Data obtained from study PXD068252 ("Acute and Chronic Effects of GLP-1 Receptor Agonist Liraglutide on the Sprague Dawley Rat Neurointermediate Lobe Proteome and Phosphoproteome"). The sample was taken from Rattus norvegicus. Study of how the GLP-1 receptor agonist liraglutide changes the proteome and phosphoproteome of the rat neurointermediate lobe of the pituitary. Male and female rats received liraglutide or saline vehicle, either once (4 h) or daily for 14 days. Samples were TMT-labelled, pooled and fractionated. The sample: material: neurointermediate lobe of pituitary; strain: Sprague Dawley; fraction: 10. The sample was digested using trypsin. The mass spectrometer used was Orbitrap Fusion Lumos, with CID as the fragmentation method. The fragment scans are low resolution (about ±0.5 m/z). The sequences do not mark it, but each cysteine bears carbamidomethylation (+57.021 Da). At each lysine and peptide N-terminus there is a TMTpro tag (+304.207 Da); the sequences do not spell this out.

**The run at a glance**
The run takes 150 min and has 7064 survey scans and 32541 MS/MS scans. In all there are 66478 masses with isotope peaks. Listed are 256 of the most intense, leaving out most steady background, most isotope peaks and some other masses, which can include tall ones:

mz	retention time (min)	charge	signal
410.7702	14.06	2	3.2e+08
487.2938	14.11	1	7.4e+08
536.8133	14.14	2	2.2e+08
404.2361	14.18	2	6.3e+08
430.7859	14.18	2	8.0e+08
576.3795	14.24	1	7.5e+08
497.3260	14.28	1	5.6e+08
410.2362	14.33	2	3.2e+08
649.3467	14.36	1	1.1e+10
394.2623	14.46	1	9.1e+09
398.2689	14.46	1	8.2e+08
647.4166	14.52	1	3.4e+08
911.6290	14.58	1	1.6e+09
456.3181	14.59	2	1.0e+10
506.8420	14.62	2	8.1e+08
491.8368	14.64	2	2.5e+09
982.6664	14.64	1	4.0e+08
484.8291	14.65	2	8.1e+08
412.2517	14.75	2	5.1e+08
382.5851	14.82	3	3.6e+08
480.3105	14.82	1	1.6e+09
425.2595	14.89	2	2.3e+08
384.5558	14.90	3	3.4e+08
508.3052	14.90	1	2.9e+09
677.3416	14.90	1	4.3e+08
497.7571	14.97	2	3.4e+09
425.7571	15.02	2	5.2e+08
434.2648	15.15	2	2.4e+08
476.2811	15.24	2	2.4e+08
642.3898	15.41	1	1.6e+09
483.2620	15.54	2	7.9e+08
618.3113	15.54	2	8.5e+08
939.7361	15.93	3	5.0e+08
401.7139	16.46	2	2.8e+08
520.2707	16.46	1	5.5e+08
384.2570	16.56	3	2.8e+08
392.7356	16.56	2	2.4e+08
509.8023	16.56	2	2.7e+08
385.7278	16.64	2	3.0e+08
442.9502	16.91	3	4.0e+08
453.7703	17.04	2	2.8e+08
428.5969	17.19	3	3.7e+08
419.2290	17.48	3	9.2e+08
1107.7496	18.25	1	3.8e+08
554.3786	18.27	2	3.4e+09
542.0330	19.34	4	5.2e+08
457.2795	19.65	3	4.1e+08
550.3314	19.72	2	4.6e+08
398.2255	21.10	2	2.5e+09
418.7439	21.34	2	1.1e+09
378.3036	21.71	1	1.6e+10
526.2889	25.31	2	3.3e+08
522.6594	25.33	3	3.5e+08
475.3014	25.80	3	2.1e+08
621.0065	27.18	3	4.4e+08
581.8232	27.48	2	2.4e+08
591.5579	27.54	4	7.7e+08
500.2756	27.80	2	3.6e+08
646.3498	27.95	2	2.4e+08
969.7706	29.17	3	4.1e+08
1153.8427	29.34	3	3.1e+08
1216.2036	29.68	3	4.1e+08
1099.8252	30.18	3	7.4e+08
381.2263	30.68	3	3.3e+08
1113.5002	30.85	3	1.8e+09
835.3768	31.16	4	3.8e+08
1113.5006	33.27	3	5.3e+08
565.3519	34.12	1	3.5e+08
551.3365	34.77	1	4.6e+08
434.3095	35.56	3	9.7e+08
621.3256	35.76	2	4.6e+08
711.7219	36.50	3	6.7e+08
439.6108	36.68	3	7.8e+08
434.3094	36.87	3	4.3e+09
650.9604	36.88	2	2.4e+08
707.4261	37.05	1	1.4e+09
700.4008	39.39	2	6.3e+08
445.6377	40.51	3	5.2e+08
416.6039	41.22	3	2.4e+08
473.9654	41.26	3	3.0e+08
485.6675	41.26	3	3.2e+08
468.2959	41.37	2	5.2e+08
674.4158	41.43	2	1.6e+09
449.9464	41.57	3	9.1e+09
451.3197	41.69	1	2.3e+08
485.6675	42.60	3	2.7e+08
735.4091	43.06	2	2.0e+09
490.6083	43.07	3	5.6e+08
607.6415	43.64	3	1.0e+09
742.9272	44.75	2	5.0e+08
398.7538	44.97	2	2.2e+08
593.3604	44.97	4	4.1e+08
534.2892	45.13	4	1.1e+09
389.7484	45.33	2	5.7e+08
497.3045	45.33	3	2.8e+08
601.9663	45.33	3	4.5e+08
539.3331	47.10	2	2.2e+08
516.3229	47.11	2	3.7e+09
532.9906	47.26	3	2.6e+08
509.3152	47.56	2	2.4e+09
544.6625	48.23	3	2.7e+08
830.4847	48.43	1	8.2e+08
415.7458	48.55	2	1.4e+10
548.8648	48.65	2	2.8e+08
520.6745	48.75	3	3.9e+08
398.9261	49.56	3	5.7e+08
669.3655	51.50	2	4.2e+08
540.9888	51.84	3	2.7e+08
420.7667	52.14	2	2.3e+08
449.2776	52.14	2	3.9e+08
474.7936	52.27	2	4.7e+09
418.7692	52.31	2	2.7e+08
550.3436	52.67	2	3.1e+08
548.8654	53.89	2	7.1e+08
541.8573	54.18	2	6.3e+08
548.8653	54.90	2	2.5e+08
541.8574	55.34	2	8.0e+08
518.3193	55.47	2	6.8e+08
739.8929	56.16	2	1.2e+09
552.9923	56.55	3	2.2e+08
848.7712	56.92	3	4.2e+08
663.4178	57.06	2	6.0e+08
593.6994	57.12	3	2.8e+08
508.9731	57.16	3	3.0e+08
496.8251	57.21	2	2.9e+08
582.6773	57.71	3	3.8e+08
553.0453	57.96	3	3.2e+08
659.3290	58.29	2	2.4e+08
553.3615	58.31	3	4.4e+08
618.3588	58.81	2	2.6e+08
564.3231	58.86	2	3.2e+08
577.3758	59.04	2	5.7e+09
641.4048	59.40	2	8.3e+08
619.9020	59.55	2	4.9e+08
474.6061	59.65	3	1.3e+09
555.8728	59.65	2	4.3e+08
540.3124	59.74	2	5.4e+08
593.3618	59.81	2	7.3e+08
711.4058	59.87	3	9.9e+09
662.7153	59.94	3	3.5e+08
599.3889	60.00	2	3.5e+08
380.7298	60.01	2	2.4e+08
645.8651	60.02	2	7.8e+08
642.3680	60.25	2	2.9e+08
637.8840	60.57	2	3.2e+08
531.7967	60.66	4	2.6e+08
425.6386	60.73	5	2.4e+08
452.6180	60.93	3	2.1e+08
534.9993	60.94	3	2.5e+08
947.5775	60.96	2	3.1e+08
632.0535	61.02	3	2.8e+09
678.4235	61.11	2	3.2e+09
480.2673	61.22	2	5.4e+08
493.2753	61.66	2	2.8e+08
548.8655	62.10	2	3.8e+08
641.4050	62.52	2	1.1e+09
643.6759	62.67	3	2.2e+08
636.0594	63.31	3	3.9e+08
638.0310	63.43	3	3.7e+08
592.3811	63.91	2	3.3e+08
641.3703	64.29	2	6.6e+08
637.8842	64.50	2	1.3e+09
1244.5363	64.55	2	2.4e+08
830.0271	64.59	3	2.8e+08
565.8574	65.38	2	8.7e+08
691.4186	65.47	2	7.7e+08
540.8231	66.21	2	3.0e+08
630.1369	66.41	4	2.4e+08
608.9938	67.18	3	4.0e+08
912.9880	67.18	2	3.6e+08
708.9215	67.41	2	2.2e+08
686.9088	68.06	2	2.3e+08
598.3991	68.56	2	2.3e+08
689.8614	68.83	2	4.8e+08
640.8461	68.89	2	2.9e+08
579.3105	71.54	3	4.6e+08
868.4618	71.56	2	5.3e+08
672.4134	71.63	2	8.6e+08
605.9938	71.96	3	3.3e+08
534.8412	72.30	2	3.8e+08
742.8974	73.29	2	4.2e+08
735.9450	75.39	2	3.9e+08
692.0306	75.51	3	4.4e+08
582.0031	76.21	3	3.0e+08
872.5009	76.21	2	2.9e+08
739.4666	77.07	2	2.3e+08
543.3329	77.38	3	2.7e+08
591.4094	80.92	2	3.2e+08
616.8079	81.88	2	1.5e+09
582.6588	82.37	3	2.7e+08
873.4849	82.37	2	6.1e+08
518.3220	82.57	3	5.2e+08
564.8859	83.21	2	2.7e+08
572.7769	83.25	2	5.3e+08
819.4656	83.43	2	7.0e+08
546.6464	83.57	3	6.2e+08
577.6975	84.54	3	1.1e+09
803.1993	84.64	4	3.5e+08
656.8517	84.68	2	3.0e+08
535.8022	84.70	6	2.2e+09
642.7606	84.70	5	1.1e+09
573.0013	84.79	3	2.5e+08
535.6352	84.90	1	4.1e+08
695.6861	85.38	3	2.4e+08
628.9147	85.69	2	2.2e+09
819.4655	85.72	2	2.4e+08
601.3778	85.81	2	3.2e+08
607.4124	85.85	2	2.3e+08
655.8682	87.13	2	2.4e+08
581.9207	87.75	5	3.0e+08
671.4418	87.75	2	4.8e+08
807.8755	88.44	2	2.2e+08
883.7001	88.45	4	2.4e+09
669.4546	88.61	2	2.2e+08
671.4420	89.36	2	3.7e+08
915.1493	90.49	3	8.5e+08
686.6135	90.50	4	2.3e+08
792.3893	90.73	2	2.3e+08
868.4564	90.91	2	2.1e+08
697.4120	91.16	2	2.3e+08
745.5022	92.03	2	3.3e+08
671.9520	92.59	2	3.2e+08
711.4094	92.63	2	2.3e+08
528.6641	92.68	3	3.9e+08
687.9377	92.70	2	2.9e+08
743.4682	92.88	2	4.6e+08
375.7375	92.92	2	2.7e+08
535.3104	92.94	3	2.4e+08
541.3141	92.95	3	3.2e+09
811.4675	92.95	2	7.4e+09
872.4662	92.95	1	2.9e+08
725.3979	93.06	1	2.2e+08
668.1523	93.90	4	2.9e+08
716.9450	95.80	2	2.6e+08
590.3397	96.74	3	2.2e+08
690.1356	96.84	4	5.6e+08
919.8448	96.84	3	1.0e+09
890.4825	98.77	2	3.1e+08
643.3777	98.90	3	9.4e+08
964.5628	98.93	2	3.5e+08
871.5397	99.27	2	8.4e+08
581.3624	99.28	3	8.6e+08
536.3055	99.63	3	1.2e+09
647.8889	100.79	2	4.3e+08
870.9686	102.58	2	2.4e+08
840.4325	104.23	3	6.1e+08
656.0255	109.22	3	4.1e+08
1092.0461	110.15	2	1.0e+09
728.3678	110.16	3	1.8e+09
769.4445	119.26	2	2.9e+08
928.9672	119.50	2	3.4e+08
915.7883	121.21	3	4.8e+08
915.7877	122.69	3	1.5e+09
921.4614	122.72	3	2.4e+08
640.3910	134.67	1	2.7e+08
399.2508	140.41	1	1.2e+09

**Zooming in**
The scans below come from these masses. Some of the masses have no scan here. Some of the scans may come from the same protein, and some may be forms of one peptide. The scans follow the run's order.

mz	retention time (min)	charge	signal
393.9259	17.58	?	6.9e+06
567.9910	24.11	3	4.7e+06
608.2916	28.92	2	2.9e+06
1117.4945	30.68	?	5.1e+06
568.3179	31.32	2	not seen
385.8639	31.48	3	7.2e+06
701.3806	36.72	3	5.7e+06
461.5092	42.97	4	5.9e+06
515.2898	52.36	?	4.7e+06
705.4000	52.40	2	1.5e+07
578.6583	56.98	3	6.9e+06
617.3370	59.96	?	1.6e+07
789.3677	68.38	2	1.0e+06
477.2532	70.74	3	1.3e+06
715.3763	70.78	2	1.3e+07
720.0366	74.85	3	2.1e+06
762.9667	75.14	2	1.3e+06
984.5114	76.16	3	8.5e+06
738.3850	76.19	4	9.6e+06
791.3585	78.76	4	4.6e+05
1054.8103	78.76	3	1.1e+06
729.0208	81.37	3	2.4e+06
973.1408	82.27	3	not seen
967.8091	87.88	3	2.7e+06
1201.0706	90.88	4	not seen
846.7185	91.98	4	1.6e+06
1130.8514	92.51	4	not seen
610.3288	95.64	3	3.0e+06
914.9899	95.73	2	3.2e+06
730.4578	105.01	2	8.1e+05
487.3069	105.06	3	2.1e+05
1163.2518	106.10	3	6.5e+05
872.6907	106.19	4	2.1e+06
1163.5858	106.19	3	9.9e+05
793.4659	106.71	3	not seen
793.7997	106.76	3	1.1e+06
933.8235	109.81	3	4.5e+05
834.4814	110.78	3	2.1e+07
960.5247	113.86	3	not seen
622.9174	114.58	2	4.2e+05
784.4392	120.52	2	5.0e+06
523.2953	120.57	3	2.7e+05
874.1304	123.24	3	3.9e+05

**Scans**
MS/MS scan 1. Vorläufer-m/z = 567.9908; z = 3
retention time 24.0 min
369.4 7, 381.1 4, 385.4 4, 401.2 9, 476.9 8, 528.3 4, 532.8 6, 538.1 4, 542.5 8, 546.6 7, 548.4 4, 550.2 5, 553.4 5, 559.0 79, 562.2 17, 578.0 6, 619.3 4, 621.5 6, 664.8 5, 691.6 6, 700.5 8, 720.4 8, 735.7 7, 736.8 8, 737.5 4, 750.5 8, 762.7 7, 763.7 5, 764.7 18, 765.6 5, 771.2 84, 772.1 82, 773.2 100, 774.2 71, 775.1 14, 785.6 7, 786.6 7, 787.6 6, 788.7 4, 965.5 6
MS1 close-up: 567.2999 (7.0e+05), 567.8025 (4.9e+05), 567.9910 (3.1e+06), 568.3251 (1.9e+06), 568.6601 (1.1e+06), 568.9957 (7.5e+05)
Explained peaks: 369.4 b(1)^2+; 476.9 b(3)^2+; 542.5 b(4)^2+; 548.4 y(5); 562.2 precursor-18^3+; 578.0 b(5)^2+; 619.3 y(6); 621.5 b(6)^2+; 664.8 b(7)^2+; 700.5 b(8)^2+; 737.5 b(1); 750.5 y(7); 764.7 b(9)^2+; 965.5 y(9)
Putative peptide: KTNMASSAQR
ID confidence: 0.90

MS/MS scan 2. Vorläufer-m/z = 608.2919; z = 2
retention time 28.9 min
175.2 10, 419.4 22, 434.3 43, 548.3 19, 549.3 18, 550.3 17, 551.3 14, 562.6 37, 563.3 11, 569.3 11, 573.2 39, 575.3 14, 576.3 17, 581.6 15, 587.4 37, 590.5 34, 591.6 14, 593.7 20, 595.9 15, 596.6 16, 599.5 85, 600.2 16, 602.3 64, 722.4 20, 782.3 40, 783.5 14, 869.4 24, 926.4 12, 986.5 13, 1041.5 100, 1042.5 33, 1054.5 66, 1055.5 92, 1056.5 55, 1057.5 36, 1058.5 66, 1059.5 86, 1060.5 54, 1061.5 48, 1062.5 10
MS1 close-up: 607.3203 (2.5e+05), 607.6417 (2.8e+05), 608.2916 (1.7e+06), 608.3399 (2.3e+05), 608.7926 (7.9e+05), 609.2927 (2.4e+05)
Explained peaks: 175.2 y(1); 434.3 b(1); 599.5 precursor-18^2+; 722.4 b(3); 782.3 y(6); 783.5 y(6) iso1; 869.4 b(4); 926.4 b(5); 1041.5 b(6); 1042.5 b(6) iso1
Putative peptide: EQCFGDR
ID confidence: 0.99

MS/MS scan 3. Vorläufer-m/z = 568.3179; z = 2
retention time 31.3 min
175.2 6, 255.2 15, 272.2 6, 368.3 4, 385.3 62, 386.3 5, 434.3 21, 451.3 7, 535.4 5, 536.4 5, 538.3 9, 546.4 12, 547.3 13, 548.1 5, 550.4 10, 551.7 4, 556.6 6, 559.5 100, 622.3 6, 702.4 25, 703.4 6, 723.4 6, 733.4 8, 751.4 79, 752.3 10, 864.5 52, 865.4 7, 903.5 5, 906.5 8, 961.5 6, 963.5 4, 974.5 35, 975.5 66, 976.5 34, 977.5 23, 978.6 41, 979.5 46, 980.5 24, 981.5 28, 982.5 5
Explained peaks: 175.2 y(1); 255.2 y(2)-17; 272.2 y(2); 368.3 y(3)-17; 385.3 y(3); 386.3 y(3) iso1; 434.3 b(1); 535.4 b(2); 559.5 precursor-18^2+; 622.3 b(3); 702.4 y(6); 703.4 y(6) iso1; 723.4 a(4); 733.4 b(4)-18; 751.4 b(4); 752.3 b(4) iso1; 864.5 b(5); 865.4 b(5) iso1; 961.5 b(6)
Putative peptide: ETSELPR
ID confidence: 0.99

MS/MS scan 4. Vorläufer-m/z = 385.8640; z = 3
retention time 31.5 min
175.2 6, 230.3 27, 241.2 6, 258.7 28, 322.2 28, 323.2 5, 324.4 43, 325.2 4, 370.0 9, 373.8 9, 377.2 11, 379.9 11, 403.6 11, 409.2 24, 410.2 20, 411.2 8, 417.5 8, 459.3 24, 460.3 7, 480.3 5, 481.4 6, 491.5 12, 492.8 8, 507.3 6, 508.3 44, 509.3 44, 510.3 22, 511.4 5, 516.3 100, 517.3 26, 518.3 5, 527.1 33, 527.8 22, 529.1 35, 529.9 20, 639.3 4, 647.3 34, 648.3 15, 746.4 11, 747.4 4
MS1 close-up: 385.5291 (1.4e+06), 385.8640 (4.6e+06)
Explained peaks: no ion series assigned
Putative peptide: no reliable match

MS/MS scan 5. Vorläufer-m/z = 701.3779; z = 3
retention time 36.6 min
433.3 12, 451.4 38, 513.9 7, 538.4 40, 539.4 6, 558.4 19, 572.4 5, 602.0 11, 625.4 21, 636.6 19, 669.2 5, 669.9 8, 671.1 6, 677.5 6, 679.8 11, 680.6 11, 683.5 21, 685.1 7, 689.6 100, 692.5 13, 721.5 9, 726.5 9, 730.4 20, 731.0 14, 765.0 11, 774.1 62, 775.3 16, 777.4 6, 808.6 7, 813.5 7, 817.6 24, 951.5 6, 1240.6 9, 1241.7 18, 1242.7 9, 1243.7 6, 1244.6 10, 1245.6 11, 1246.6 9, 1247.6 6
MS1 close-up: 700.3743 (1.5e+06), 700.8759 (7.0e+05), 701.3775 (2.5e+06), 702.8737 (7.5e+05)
Explained peaks: 433.3 b(1); 451.4 y(1); 513.9 b(8)-18^2+; 538.4 y(2); 539.4 y(2) iso1; 558.4 b(9)^2+; 602.0 b(10)^2+; 625.4 y(3); 636.6 b(11)-18^2+; 726.5 y(4); 730.4 b(13)-18^2+; 774.1 b(14)-18^2+; 775.3 b(5); 813.5 y(5); 817.6 b(15)-18^2+
Putative peptide: QPSSAPTAASSSTSSK
ID confidence: 0.90

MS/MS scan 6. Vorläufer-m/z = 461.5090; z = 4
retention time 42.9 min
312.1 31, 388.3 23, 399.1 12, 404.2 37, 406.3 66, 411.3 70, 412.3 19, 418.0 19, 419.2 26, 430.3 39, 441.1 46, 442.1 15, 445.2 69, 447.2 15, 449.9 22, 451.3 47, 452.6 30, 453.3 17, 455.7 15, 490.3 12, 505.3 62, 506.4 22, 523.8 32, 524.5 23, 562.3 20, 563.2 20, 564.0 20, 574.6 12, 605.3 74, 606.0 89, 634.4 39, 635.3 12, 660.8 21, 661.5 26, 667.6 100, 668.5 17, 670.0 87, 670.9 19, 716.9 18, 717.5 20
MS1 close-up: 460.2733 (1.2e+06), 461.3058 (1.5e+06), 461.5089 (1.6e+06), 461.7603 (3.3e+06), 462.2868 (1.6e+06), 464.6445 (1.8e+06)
Explained peaks: 312.1 y(2); 404.2 y(10)^3+; 406.3 b(1); 411.3 y(3); 412.3 y(3) iso1; 505.3 b(2); 506.4 b(2) iso1; 523.8 y(9)^2+; 524.5 b(6)^2+; 605.3 y(10)^2+; 634.4 b(3); 635.3 b(3) iso1; 667.6 b(9)^2+; 670.0 y(11)^2+; 716.9 b(10)^2+
Putative peptide: TVEYLHTQGVVHR
ID confidence: 0.99

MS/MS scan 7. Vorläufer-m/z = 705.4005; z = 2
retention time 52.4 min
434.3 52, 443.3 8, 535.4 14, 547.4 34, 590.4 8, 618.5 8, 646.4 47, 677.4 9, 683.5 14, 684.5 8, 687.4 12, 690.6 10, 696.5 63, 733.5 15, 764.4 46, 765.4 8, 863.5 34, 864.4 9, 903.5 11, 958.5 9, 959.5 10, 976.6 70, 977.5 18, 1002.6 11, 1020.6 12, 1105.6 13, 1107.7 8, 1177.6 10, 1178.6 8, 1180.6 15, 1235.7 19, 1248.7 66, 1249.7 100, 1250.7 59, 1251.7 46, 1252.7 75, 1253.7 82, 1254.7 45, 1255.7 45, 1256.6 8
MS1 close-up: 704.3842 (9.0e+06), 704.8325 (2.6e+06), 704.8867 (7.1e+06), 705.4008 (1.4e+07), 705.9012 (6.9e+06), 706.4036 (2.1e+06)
Explained peaks: 434.3 b(1); 547.4 b(2); 590.4 y(6); 618.5 a(3); 646.4 b(3); 677.4 y(7); 696.5 precursor-18^2+; 733.5 b(4); 764.4 y(8); 765.4 y(8) iso1; 863.5 y(9); 864.4 y(9) iso1; 903.5 b(6)-18; 958.5 y(10)-18; 959.5 y(10)-17; 976.6 y(10); 977.5 y(10) iso1; 1002.6 b(7)-18; 1020.6 b(7); 1107.7 b(8); 1235.7 b(10)
Putative peptide: ELVSSTVSGAR
ID confidence: 0.99

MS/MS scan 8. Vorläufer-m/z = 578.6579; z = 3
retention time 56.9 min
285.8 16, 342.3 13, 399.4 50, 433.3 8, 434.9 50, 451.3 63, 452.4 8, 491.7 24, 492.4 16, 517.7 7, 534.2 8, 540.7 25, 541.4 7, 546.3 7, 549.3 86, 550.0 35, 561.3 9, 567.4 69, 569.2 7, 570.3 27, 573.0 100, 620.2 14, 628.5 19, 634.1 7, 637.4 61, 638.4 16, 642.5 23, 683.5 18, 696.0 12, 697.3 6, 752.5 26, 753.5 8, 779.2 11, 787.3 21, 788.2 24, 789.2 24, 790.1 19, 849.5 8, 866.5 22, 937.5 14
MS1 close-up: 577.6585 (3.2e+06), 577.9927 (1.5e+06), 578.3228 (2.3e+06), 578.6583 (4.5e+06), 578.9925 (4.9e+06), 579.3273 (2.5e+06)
Explained peaks: 285.8 b(3)^2+; 342.3 b(4)^2+; 399.4 b(5)^2+; 434.9 b(6)^2+ or y(8)^3+; 451.3 y(1); 452.4 y(1) iso1; 491.7 b(7)^2+; 549.3 b(8)^2+; 570.3 b(3); 573.0 precursor-18^3+; 637.4 y(2); 638.4 y(2) iso1; 642.5 b(9)^2+ or y(8)-18^2+; 683.5 b(4); 752.5 y(3); 753.5 y(3) iso1; 849.5 y(4)-17; 866.5 y(4); 937.5 y(5)
Putative peptide: AGHLNANDWK
ID confidence: 0.99

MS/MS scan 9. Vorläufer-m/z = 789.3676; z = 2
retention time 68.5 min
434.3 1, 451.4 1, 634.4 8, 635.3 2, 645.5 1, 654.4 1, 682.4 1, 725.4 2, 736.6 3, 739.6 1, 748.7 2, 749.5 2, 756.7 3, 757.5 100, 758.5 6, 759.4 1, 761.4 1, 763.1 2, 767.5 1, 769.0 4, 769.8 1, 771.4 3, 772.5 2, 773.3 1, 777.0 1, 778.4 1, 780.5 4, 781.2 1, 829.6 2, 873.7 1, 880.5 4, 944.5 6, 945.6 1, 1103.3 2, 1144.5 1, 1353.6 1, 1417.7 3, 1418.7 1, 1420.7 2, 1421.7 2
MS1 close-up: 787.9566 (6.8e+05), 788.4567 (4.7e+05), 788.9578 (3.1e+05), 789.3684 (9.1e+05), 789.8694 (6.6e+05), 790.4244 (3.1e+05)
Explained peaks: 634.4 y(5); 635.3 y(5) iso1; 780.5 precursor-18^2+; 829.6 b(4); 944.5 b(5); 945.6 b(5) iso1
Putative peptide: ETFM[Oxidation]DCLEGR
ID confidence: 0.90

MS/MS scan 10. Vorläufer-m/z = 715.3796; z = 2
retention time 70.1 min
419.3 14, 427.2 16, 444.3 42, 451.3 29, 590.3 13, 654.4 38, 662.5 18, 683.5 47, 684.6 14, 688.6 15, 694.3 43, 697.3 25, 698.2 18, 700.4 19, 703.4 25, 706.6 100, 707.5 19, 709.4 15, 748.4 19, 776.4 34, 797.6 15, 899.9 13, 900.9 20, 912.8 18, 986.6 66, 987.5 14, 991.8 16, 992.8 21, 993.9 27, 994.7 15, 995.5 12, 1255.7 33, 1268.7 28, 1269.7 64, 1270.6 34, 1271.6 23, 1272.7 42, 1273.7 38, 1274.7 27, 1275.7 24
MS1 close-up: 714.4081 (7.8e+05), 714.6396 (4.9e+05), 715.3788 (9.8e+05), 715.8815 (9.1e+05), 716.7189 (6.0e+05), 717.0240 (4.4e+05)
Explained peaks: 419.3 b(1); 427.2 y(4)-17; 444.3 y(4); 590.3 b(3); 654.4 y(6); 706.6 precursor-18^2+; 748.4 a(4); 776.4 b(4); 986.6 b(6); 987.5 b(6) iso1; 1255.7 b(9)
Putative peptide: NGNWPIPGDR
ID confidence: 0.98

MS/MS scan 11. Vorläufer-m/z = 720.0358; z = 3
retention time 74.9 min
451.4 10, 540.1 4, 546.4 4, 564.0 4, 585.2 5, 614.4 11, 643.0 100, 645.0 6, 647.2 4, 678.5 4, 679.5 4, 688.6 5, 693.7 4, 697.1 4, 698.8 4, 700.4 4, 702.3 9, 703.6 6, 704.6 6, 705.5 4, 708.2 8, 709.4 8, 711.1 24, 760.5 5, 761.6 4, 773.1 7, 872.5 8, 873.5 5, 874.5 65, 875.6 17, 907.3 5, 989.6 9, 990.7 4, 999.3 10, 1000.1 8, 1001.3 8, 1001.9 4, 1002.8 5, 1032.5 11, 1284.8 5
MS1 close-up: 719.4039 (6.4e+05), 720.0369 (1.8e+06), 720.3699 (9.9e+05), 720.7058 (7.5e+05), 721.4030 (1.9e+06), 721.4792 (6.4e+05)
Explained peaks: 451.4 y(1); 546.4 b(2); 564.0 y(6)^2+; 585.2 b(6)^2+; 614.4 y(2); 643.0 b(7)^2+; 709.4 b(3); 760.5 y(3)-17; 773.1 b(9)^2+; 872.5 b(4); 873.5 b(4) iso1; 874.5 y(4); 875.6 y(4) iso1; 989.6 y(5); 990.7 y(5) iso1; 1032.5 b(5)
Putative peptide: IQYYCHDPYYK
ID confidence: 0.99

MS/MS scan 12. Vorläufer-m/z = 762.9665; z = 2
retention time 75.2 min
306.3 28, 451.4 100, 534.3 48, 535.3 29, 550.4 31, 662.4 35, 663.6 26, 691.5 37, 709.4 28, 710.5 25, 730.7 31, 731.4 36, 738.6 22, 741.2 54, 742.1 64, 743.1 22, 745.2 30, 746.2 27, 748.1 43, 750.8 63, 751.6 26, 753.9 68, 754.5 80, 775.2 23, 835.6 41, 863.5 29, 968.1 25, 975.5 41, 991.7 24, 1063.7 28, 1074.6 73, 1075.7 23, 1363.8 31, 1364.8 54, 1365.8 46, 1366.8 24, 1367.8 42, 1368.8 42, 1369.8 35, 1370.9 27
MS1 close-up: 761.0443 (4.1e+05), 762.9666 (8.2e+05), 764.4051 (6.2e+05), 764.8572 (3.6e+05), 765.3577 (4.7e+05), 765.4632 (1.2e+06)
Explained peaks: 451.4 y(1); 534.3 b(2); 550.4 y(2); 662.4 b(3); 753.9 precursor-18^2+; 863.5 y(5); 975.5 b(6); 991.7 y(6); 1074.6 b(7); 1075.7 b(7) iso1
Putative peptide: NDQLSLVK
ID confidence: 0.99

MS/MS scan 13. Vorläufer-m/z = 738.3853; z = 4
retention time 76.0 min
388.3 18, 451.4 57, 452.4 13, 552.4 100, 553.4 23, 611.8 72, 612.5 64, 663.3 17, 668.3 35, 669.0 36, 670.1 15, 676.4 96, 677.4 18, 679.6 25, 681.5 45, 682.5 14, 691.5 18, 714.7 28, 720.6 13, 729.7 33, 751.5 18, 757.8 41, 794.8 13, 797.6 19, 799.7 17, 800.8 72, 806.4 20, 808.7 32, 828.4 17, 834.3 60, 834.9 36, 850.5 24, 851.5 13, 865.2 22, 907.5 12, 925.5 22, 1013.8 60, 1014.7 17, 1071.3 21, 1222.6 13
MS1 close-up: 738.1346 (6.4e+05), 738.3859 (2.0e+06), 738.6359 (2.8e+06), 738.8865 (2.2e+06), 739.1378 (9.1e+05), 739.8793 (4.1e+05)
Explained peaks: 451.4 y(1); 452.4 y(1) iso1; 552.4 y(2); 553.4 y(2) iso1; 611.8 b(8)^2+; 668.3 b(9)^2+; 679.6 y(6)^2+; 681.5 y(3); 682.5 y(3) iso1; 751.5 b(4); 797.6 b(11)^2+; 799.7 y(8)-18^2+; 808.7 y(8)^2+; 850.5 b(5); 851.5 b(5) iso1; 865.2 y(9)^2+; 907.5 y(5)-18; 925.5 y(5); 1013.8 b(12)^2+; 1071.3 b(13)^2+; 1222.6 b(8)
Putative peptide: GCTQVDQEIEEKDEETK
ID confidence: 0.99

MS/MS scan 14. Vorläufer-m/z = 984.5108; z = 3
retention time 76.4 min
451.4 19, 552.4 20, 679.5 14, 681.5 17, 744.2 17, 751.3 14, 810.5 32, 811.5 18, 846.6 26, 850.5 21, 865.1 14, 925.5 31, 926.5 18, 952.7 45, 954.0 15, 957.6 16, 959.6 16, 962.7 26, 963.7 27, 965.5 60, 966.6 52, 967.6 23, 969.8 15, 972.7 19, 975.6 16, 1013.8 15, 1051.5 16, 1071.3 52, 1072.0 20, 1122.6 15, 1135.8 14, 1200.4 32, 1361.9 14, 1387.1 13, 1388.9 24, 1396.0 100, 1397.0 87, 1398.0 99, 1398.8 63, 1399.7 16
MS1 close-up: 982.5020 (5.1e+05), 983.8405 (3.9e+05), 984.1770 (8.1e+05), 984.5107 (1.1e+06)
Explained peaks: 451.4 y(1); 552.4 y(2); 679.5 y(6)^2+; 681.5 y(3); 744.2 y(7)^2+; 751.3 b(4); 810.5 y(4); 811.5 y(4) iso1; 850.5 b(5); 865.1 y(9)^2+; 925.5 y(5); 926.5 y(5) iso1; 965.5 b(6); 1013.8 b(12)^2+; 1051.5 y(12)^2+; 1071.3 b(13)^2+; 1135.8 b(14)^2+; 1200.4 b(15)^2+
Putative peptide: GCTQVDQEIEEKDEETK as its M+1 isotope
ID confidence: 0.98

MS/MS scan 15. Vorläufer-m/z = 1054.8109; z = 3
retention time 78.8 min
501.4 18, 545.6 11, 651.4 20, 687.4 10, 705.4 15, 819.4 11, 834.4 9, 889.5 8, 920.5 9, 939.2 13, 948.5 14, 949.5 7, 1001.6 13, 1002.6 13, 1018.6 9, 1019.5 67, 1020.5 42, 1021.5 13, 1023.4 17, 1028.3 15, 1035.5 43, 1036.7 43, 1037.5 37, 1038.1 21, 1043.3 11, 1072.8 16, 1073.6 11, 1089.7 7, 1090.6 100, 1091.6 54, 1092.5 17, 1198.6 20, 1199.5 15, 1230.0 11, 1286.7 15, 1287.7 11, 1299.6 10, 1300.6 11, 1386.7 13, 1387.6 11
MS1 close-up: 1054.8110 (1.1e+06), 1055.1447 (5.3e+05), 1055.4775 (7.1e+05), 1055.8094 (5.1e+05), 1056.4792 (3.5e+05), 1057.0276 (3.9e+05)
Explained peaks: 651.4 b(3); 687.4 y(5)-18; 705.4 y(5); 819.4 b(5); 834.4 y(6); 920.5 b(6); 939.2 y(16)^2+; 948.5 y(7); 949.5 y(7) iso1; 1001.6 b(7)-18; 1019.5 b(7); 1020.5 b(7) iso1; 1035.5 y(8); 1036.7 y(18)^2+; 1072.8 y(19)^2+; 1090.6 b(8); 1091.6 b(8) iso1; 1198.6 y(9); 1199.5 y(9) iso1; 1230.0 b(21)^2+; 1286.7 b(10); 1287.7 b(10) iso1; 1299.6 y(10); 1300.6 b(22)-18^2+; 1386.7 y(11); 1387.6 y(11) iso1
Putative peptide: N[Deamidated]ACPATVAPVCGSDASTYSNECELQR
ID confidence: 0.98

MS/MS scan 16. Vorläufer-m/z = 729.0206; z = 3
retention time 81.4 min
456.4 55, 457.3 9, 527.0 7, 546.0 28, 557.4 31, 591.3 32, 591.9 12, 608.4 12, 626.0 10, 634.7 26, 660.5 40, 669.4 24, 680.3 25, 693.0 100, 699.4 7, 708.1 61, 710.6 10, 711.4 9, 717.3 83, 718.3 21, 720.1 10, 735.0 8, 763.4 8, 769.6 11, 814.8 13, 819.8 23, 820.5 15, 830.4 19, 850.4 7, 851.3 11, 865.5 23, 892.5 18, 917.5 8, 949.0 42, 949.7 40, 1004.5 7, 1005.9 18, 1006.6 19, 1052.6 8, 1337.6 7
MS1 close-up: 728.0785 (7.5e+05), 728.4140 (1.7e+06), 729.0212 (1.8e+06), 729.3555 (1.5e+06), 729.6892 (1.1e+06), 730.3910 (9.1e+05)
Explained peaks: 456.4 y(4); 457.3 y(4) iso1; 527.0 b(6)^2+; 557.4 y(5); 626.0 b(8)-18^2+; 634.7 b(8)^2+; 669.4 b(9)-18^2+; 699.4 y(6)-18; 717.3 y(6); 718.3 y(6) iso1; 735.0 b(10)^2+; 763.4 b(4); 814.8 b(11)^2+; 830.4 y(7); 865.5 b(12)^2+; 892.5 b(5); 917.5 y(8); 949.7 b(14)^2+; 1004.5 y(9); 1005.9 b(15)^2+; 1052.6 b(6); 1337.6 b(9)-18
Putative peptide: SLEEECESSLCTPALR
ID confidence: 0.99

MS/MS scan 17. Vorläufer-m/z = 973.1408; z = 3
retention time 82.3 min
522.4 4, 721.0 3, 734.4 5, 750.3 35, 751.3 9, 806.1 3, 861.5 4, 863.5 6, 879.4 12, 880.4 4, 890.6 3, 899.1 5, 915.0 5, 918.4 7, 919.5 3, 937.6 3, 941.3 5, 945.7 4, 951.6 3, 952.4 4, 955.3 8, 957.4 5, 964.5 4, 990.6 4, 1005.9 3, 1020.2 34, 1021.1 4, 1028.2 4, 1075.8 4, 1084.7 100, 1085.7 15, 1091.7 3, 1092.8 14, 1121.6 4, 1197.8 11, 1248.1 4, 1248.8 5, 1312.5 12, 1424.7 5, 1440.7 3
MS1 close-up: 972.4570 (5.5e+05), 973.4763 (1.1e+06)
Explained peaks: 721.0 y(9)^2+; 750.3 y(6); 751.3 y(6) iso1; 806.1 y(11)^2+; 861.5 y(7)-18; 863.5 y(12)^2+; 879.4 y(7); 880.4 y(7) iso1; 899.1 y(13)^2+; 964.5 y(14)^2+; 990.6 b(7); 1020.2 b(14)^2+; 1084.7 b(15)^2+; 1121.6 b(8); 1197.8 b(17)^2+; 1248.1 b(18)^2+; 1312.5 b(19)^2+; 1440.7 y(9)
Putative peptide: LNEGNSAMAN[Deamidated]GIEKEPETQEM[Oxidation]
ID confidence: 0.95

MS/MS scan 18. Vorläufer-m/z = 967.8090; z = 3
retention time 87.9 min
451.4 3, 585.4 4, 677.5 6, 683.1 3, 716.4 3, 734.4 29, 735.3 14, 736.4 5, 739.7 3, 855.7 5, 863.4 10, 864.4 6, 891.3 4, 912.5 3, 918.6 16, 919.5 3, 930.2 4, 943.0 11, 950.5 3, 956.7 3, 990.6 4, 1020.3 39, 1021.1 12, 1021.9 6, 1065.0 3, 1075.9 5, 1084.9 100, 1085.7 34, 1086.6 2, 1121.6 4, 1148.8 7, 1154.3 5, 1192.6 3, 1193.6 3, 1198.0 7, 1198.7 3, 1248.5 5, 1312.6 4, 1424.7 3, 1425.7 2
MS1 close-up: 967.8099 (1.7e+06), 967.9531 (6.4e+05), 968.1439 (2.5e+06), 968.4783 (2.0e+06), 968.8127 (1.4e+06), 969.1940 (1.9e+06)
Relative to scan 17, the neutral mass is about 16.00 Da lighter. Recurring here: that scan's b(7), b(8), b(14)^2+, b(15)^2+ and b(17)^2+. Moved by the same mass, divided by the ion's charge: that scan's y(6) to 734.4, y(7) to 863.4, y(9) to 1424.7, y(12)^2+ to 855.7, y(14)^2+ to 956.7.
Explained peaks: 683.1 b(11)^2+; 716.4 y(6)-18; 734.4 y(6); 735.3 y(6) iso1; 739.7 b(12)^2+; 855.7 y(12)^2+; 863.4 y(7); 864.4 y(7) iso1; 956.7 y(14)^2+; 990.6 b(7); 1020.3 b(14)^2+; 1084.9 b(15)^2+; 1121.6 b(8); 1192.6 b(9); 1193.6 b(9) iso1; 1198.0 b(17)^2+; 1424.7 y(9); 1425.7 y(9) iso1
Putative peptide: LNEGNSAMAN[Deamidated]GIEKEPETQEM
ID confidence: 0.90

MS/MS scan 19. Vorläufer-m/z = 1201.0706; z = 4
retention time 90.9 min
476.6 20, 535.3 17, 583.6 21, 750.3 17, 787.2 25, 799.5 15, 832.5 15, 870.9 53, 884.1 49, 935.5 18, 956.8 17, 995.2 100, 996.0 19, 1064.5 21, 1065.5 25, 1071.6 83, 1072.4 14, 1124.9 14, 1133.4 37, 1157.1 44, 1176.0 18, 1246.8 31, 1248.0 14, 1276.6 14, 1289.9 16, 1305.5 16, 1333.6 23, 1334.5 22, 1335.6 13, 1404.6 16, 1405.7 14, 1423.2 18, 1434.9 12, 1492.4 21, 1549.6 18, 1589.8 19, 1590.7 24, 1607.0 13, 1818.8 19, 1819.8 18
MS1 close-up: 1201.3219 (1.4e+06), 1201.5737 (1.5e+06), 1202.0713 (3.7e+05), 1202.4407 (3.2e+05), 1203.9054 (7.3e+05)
Explained peaks: 476.6 b(3)^2+; 535.3 y(4); 583.6 b(5)^2+; 787.2 b(8)^2+; 935.5 y(8); 995.2 b(17)^3+; 1064.5 y(9); 1071.6 b(20)^3+; 1124.9 b(11)^2+; 1157.1 b(23)^3+; 1176.0 b(24)^3+; 1276.6 y(11); 1305.5 b(14)^2+; 1333.6 y(12); 1334.5 y(12) iso1; 1404.6 y(13); 1405.7 y(13) iso1; 1589.8 y(15); 1818.8 y(18); 1819.8 y(18) iso1
Putative peptide: KVDVDEYDENKFVDEEDGGDGQAGPDEGEVDSCLR as its M+1 isotope
ID confidence: 0.50
Alternatives: KVDVDEYDEN[Deamidated]KFVDEEDGGDGQAGPDEGEVDSCLR (0.30)
Deamidation and a 13C precursor both add about 1 Da.

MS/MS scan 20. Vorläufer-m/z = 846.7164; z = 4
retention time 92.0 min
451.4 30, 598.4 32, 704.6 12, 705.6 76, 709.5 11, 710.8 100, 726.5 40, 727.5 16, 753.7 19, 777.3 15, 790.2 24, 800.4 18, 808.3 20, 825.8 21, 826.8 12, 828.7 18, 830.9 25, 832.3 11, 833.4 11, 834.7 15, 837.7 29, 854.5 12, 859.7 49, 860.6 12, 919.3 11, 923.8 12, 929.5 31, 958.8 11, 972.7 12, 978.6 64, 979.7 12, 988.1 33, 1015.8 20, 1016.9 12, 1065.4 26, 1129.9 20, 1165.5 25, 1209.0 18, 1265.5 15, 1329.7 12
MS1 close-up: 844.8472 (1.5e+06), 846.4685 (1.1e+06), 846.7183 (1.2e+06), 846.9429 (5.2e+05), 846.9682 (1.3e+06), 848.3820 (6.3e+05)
Explained peaks: 451.4 y(1); 598.4 y(2); 705.6 b(7)^2+; 709.5 y(3)-17; 726.5 y(3); 727.5 y(3) iso1; 854.5 y(4); 988.1 y(15)^2+; 1165.5 b(16)^2+; 1265.5 b(18)^2+; 1329.7 b(19)^2+
Putative peptide: AKPVFEEPPN[Deamidated]PTNVEASLQQM[Oxidation]K
ID confidence: 0.80
Alternatives: AKPVFEEPPNPTN[Deamidated]VEASLQQM[Oxidation]K (0.15)
Localization is not certain.

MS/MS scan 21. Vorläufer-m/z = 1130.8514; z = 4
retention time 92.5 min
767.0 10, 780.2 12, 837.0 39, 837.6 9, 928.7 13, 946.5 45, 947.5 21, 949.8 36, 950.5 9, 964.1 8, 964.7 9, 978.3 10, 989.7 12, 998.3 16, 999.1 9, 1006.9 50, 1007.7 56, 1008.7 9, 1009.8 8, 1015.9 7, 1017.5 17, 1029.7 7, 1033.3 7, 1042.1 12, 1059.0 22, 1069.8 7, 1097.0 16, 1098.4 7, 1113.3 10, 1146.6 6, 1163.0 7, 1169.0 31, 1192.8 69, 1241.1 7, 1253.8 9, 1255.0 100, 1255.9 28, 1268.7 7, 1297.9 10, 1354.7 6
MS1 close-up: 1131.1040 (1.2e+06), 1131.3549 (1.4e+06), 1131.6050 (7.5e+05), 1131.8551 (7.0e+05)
Explained peaks: 780.2 b(8)^2+; 837.0 b(17)^3+; 928.7 b(11)^2+; 946.5 y(8); 947.5 y(8) iso1; 964.1 b(12)^2+; 978.3 b(21)^3+; 1006.9 y(18)^2+; 1017.5 y(9); 1029.7 b(6); 1059.0 b(23)^3+; 1069.8 b(14)^2+; 1146.6 y(10); 1169.0 b(26)^3+; 1255.0 b(17)^2+; 1297.9 y(23)^2+
Putative peptide: RVEIQVPKPAEAPNCPLPPQTLENSEAPMSQLQSR
ID confidence: 0.90

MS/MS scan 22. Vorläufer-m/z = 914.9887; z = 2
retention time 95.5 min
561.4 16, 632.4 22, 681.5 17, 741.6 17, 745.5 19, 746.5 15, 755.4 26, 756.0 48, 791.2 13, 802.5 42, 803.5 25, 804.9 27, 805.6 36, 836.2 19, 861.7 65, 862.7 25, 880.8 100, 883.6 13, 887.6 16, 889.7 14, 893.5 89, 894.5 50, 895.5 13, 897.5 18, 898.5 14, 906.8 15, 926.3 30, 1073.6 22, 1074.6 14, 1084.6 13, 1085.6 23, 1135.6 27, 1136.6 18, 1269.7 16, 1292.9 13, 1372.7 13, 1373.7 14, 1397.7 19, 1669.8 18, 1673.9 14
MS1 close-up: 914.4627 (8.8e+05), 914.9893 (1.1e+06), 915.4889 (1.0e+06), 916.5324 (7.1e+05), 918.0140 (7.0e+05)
Explained peaks: 561.4 b(3); 632.4 b(4); 745.5 b(5); 802.5 b(6); 803.5 b(6) iso1; 887.6 a(7); 897.5 b(7)-18 or y(7)-17; 1084.6 y(9)
Putative peptide: QGAALGIPYFTACR
ID confidence: 0.90

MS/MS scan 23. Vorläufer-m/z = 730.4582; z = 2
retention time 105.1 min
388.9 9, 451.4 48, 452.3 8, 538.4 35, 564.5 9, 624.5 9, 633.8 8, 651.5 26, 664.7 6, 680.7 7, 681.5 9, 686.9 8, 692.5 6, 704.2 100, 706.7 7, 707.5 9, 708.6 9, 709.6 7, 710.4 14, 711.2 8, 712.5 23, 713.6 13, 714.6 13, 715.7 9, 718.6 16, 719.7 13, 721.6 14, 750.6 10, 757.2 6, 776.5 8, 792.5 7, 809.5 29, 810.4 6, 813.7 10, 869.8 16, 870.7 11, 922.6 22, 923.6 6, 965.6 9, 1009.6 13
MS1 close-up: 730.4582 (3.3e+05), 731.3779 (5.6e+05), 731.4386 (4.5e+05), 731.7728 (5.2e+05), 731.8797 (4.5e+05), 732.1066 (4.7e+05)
Explained peaks: 451.4 y(1); 452.3 y(1) iso1; 538.4 y(2); 651.5 y(3); 692.5 b(3)-18; 710.4 b(3); 721.6 precursor-18^2+; 750.6 y(4); 792.5 b(4)-17; 809.5 b(4); 810.4 b(4) iso1; 922.6 b(5); 923.6 b(5) iso1; 1009.6 b(6)
Putative peptide: YELVLSK
ID confidence: 0.90

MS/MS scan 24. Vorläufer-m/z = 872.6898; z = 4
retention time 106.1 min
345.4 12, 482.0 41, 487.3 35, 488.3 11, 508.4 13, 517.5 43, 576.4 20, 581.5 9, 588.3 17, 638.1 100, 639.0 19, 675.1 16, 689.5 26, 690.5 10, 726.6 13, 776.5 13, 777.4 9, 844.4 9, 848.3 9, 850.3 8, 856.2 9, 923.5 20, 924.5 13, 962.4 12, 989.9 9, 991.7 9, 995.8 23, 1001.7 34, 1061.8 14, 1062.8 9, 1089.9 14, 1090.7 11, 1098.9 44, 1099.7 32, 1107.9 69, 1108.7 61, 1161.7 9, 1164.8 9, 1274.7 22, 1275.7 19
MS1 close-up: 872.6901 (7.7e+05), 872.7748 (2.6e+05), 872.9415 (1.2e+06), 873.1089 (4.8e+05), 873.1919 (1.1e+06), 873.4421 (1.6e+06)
Explained peaks: 345.4 y(7)^2+ or b(4)^2+; 482.0 b(7)^2+; 487.3 y(5); 488.3 y(5) iso1; 517.5 b(8)^2+; 576.4 b(3); 581.5 b(9)^2+; 588.3 y(6); 638.1 b(10)^2+; 675.1 y(14)^2+; 689.5 b(4) or y(7); 776.5 b(5) or y(8); 856.2 y(17)^2+; 923.5 y(9); 924.5 y(9) iso1; 1107.9 y(21)^2+; 1161.7 b(9); 1274.7 b(10); 1275.7 b(10) iso1
Putative peptide: TVAISDAAQLPQDYCTTPGGTLFSTTPGGTR
ID confidence: 0.90

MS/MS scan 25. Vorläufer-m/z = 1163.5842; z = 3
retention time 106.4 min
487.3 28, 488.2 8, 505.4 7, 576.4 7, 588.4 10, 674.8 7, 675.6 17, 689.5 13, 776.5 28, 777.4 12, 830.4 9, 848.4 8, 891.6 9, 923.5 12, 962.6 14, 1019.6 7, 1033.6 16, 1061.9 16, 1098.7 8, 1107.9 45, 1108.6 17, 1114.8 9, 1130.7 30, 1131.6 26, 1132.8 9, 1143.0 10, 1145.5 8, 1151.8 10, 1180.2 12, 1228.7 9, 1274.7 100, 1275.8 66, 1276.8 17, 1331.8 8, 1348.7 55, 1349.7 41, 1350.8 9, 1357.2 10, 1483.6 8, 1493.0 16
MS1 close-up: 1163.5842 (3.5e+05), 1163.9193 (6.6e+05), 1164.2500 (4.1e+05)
Explained peaks: 487.3 y(5); 488.2 y(5) iso1; 505.4 b(2); 576.4 b(3); 588.4 y(6); 674.8 y(14)^2+; 689.5 b(4) or y(7); 776.5 y(8); 777.4 y(8) iso1; 891.6 b(6); 923.5 y(9); 962.6 b(7); 1019.6 y(10)-17; 1033.6 b(8); 1098.7 y(21)-18^2+; 1107.9 y(21)^2+; 1274.7 b(10); 1275.8 b(10) iso1; 1331.8 y(14)-17; 1348.7 y(14); 1349.7 y(14) iso1
Putative peptide: TVAISDAAQLPQDYCTTPGGTLFSTTPGGTR as its M+1 isotope
ID confidence: 0.85

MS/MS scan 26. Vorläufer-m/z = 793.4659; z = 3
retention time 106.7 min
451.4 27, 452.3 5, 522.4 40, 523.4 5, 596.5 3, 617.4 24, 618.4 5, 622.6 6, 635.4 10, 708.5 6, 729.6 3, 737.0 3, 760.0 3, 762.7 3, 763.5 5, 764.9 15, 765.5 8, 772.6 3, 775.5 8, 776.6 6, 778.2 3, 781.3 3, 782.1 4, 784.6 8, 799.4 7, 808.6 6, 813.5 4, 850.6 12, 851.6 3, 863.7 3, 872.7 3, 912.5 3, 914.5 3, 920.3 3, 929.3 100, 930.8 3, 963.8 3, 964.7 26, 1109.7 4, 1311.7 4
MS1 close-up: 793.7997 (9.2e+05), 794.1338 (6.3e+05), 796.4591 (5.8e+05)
Explained peaks: 451.4 y(1); 452.3 y(1) iso1; 522.4 y(2); 523.4 y(2) iso1; 617.4 b(3); 618.4 b(3) iso1; 622.6 b(9)^2+; 635.4 y(3); 708.5 b(11)^2+; 763.5 y(4); 764.9 b(12)^2+; 808.6 b(13)^2+; 813.5 b(5); 850.6 y(5); 851.6 y(5) iso1; 914.5 b(6); 929.3 b(15)^2+; 964.7 b(16)^2+ or y(16)-18^2+
Putative peptide: QAIPVTSELGDISQLAK
ID confidence: 0.99

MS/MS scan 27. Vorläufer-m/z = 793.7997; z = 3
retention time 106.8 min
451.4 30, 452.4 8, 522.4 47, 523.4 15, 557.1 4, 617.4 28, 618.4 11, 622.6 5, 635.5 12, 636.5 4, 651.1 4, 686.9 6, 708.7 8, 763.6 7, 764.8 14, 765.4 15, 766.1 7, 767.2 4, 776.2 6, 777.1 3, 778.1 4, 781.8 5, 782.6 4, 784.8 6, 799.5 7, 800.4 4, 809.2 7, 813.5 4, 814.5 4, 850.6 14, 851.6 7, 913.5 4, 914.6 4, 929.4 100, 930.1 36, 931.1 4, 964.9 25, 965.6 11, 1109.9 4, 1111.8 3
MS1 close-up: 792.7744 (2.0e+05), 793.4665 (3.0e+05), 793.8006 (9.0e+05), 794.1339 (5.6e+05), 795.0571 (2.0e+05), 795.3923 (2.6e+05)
Explained peaks: 451.4 y(1); 452.4 y(1) iso1; 522.4 y(2); 523.4 y(2) iso1; 617.4 b(3); 618.4 b(3) iso1; 622.6 b(9)^2+; 635.5 y(3); 636.5 y(3) iso1; 651.1 b(10)^2+; 708.7 b(11)^2+; 763.6 y(4); 764.8 b(12)^2+; 799.5 b(13)-18^2+; 813.5 b(5); 850.6 y(5); 851.6 y(5) iso1; 914.6 b(6); 929.4 b(15)^2+; 964.9 b(16)^2+ or y(16)-18^2+
Putative peptide: QAIPVTSELGDISQLAK as its M+1 isotope
ID confidence: 0.99

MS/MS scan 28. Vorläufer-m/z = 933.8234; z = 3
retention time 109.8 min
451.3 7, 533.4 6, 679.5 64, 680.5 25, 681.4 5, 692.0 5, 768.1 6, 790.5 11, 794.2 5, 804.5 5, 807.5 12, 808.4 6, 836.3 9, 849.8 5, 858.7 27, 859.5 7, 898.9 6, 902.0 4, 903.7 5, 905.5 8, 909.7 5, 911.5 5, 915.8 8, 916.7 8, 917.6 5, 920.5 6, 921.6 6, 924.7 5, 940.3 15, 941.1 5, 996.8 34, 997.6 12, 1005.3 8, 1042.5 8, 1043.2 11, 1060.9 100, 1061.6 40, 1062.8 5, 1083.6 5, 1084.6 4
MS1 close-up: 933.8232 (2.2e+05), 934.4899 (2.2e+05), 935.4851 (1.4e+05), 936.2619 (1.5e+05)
Explained peaks: 451.3 y(1); 679.5 y(3); 680.5 y(3) iso1; 790.5 y(4)-17; 794.2 b(10)^2+; 807.5 y(4); 808.4 y(4) iso1; 858.7 b(11)^2+; 920.5 y(5); 940.3 b(12)^2+; 996.8 b(13)^2+; 1060.9 b(14)^2+; 1083.6 y(6); 1084.6 y(6) iso1
Putative peptide: INDHICEITWEYLQPMK as its M+1 isotope
ID confidence: 0.85
Alternatives: IN[Deamidated]DHICEITWEYLQPMK (0.05)
Deamidation and a 13C precursor both add about 1 Da.

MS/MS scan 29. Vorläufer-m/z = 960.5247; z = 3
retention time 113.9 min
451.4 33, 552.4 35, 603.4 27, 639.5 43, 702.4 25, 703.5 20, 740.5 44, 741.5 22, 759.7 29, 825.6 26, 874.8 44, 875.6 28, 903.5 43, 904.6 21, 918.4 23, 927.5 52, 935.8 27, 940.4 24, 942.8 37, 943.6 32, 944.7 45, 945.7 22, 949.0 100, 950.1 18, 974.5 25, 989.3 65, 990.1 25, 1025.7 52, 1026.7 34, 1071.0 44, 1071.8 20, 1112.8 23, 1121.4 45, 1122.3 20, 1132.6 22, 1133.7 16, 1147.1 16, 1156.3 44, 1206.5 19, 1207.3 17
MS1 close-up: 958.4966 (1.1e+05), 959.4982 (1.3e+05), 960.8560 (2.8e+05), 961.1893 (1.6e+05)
Explained peaks: 451.4 y(1); 552.4 y(2); 639.5 y(3); 702.4 b(4); 740.5 y(4); 741.5 y(4) iso1; 759.7 b(12)^2+; 874.8 b(14)^2+; 903.5 y(5); 904.6 y(5) iso1; 918.4 b(15)^2+; 944.7 b(16)-18^2+; 974.5 y(6); 989.3 b(17)^2+; 1025.7 b(7); 1026.7 b(7) iso1; 1071.0 b(18)^2+; 1112.8 b(8); 1121.4 b(19)^2+; 1132.6 y(8); 1133.7 y(8) iso1
Putative peptide: VANLPLISSTCGMVSAAYTSTK
ID confidence: 0.90

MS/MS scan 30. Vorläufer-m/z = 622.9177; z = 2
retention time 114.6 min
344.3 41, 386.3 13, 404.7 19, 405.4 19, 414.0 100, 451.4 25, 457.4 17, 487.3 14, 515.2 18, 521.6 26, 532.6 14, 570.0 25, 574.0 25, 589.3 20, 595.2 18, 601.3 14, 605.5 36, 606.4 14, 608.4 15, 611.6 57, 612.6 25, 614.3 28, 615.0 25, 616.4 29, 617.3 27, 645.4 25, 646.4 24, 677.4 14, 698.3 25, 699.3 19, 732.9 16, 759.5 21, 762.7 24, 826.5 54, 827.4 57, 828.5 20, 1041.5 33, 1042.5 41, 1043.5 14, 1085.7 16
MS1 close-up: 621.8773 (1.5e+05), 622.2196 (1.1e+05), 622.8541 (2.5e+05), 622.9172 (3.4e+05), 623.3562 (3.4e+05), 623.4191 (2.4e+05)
Explained peaks: no ion series assigned
Putative peptide: unknown

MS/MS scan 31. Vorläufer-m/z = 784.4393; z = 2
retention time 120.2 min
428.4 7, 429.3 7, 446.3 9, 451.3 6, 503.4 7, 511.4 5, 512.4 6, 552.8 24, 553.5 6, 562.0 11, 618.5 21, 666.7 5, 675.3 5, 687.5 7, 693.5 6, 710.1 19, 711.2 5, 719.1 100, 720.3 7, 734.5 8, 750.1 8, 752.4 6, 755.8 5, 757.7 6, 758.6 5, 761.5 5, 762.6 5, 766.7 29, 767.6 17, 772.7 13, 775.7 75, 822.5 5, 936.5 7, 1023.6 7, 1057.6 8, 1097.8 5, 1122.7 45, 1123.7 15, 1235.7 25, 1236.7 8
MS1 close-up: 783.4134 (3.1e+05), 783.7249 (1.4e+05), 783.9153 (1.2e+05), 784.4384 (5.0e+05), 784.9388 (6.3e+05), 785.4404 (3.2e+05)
Explained peaks: 428.4 y(4)-18; 446.3 y(4); 693.5 b(3); 775.7 precursor-18^2+; 822.5 b(4); 936.5 b(5); 1023.6 b(6); 1122.7 b(7); 1123.7 b(7) iso1; 1235.7 b(8); 1236.7 b(8) iso1
Putative peptide: LFQENSVLNSL
ID confidence: 0.99

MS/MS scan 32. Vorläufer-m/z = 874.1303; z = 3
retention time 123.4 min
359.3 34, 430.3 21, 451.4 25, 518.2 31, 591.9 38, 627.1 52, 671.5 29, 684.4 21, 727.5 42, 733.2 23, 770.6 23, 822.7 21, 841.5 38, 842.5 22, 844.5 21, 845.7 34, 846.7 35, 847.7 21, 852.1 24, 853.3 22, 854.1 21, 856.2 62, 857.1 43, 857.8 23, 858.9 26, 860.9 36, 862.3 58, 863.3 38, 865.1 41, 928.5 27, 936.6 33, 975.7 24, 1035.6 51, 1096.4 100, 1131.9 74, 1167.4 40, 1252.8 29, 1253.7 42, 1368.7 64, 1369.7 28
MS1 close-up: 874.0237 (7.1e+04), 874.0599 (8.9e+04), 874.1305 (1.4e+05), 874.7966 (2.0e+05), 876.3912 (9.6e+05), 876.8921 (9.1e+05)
Explained peaks: 359.3 y(3); 430.3 y(4); 627.1 y(12)^2+; 671.5 y(6); 684.4 y(13)^2+; 733.2 b(10)^2+; 770.6 y(7); 841.5 y(8); 842.5 y(8) iso1; 846.7 b(12)^2+; 928.5 y(9); 936.6 b(5); 975.7 b(15)^2+; 1035.6 b(6); 1096.4 b(17)^2+; 1131.9 b(18)^2+; 1167.4 b(19)^2+; 1252.8 y(12); 1253.7 b(8); 1368.7 b(9); 1369.7 b(9) iso1
Putative peptide: QVCEDVFADPLNSAVQLAALR
ID confidence: 0.99

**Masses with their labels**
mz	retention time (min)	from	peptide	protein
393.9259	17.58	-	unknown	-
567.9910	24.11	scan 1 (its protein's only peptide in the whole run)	KTNMASSAQR	Cetn2 (rests on one peptide)
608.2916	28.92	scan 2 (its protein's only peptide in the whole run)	EQCFGDR	Tmem259 (rests on one peptide)
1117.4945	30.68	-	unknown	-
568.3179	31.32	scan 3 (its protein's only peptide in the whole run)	ETSELPR	Clcc1 (rests on one peptide)
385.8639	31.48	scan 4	unknown	-
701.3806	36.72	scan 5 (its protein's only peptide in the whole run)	QPSSAPTAASSSTSSK	Lrrc41 (rests on one peptide)
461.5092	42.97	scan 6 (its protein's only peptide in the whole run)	TVEYLHTQGVVHR	Rps6ka3 (rests on one peptide)
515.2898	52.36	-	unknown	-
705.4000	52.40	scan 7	ELVSSTVSGAR	Plin3
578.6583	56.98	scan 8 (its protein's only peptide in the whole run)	AGHLNANDWK	Pcsk5 (rests on one peptide)
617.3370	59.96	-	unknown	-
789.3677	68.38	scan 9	ETFM[Oxidation]DCLEGR	F2
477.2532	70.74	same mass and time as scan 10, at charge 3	NGNWPIPGDR	Atp6ap2
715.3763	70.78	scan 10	NGNWPIPGDR	Atp6ap2
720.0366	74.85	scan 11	IQYYCHDPYYK	C1r
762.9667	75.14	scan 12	NDQLSLVK	Gcc2
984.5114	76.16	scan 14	GCTQVDQEIEEKDEETK as its M+1 isotope	Fndc3a
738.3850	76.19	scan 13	GCTQVDQEIEEKDEETK	Fndc3a
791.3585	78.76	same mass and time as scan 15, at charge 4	N[Deamidated]ACPATVAPVCGSDASTYSNECELQR	Agrn
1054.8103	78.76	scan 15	N[Deamidated]ACPATVAPVCGSDASTYSNECELQR	Agrn
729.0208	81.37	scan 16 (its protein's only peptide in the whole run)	SLEEECESSLCTPALR	Ppp1r21 (rests on one peptide)
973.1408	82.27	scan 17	LNEGNSAMAN[Deamidated]GIEKEPETQEM[Oxidation]	Septin9
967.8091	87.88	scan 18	LNEGNSAMAN[Deamidated]GIEKEPETQEM	Septin9
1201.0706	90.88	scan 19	KVDVDEYDENKFVDEEDGGDGQAGPDEGEVDSCLR as its M+1 isotope (only a guess)	Arpc5, if the peptide is right
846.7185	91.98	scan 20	AKPVFEEPPN[Deamidated]PTNVEASLQQM[Oxidation]K (site uncertain)	Tmod2
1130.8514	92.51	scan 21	RVEIQVPKPAEAPNCPLPPQTLENSEAPMSQLQSR	Septin9
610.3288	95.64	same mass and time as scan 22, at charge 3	QGAALGIPYFTACR	Cryz
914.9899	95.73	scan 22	QGAALGIPYFTACR	Cryz
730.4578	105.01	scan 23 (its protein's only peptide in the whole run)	YELVLSK	Vom2r47 (rests on one peptide)
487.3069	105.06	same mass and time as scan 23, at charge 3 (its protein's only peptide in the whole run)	YELVLSK	Vom2r47 (rests on one peptide)
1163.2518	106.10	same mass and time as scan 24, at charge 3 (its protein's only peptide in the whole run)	TVAISDAAQLPQDYCTTPGGTLFSTTPGGTR	Eif4ebp2 (rests on one peptide)
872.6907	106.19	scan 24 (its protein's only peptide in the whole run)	TVAISDAAQLPQDYCTTPGGTLFSTTPGGTR	Eif4ebp2 (rests on one peptide)
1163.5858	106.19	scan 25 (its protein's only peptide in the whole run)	TVAISDAAQLPQDYCTTPGGTLFSTTPGGTR as its M+1 isotope	Eif4ebp2 (rests on one peptide)
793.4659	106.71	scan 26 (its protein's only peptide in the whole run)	QAIPVTSELGDISQLAK	Atp8b2 (rests on one peptide)
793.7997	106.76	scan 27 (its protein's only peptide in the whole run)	QAIPVTSELGDISQLAK as its M+1 isotope	Atp8b2 (rests on one peptide)
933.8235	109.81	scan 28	INDHICEITWEYLQPMK as its M+1 isotope	Fndc3a
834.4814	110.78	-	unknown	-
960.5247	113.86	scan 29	VANLPLISSTCGMVSAAYTSTK	Plin3
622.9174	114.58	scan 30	unknown	-
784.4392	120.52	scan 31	LFQENSVLNSL	Atp6ap2
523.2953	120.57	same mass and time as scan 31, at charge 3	LFQENSVLNSL	Atp6ap2
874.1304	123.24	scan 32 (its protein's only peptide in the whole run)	QVCEDVFADPLNSAVQLAALR	Armc10 (rests on one peptide)

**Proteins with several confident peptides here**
- Scans 7 and 29: 2 peptides of Perilipin (Plin3, A0A8I6A147). These scans cover residues 35-56 and 129-139 of its 443 residues.
- Scans 10 and 31: 2 peptides of Renin receptor (Atp6ap2, Q6AXS4). These scans cover residues 33-42 and 159-169 of its 350 residues.
- Scans 13, 14 and 28: 2 peptides of Fibronectin type III domain containing 3a (Fndc3a, A0A8I6AXU9). These scans cover residues 264-280 and 1078-1094 of its 1218 residues.
- Scans 17, 18 and 21: 2 peptides of Septin-9 (Septin9, Q9QZR6). These scans cover residues 170-204 and 544-564 of its 564 residues.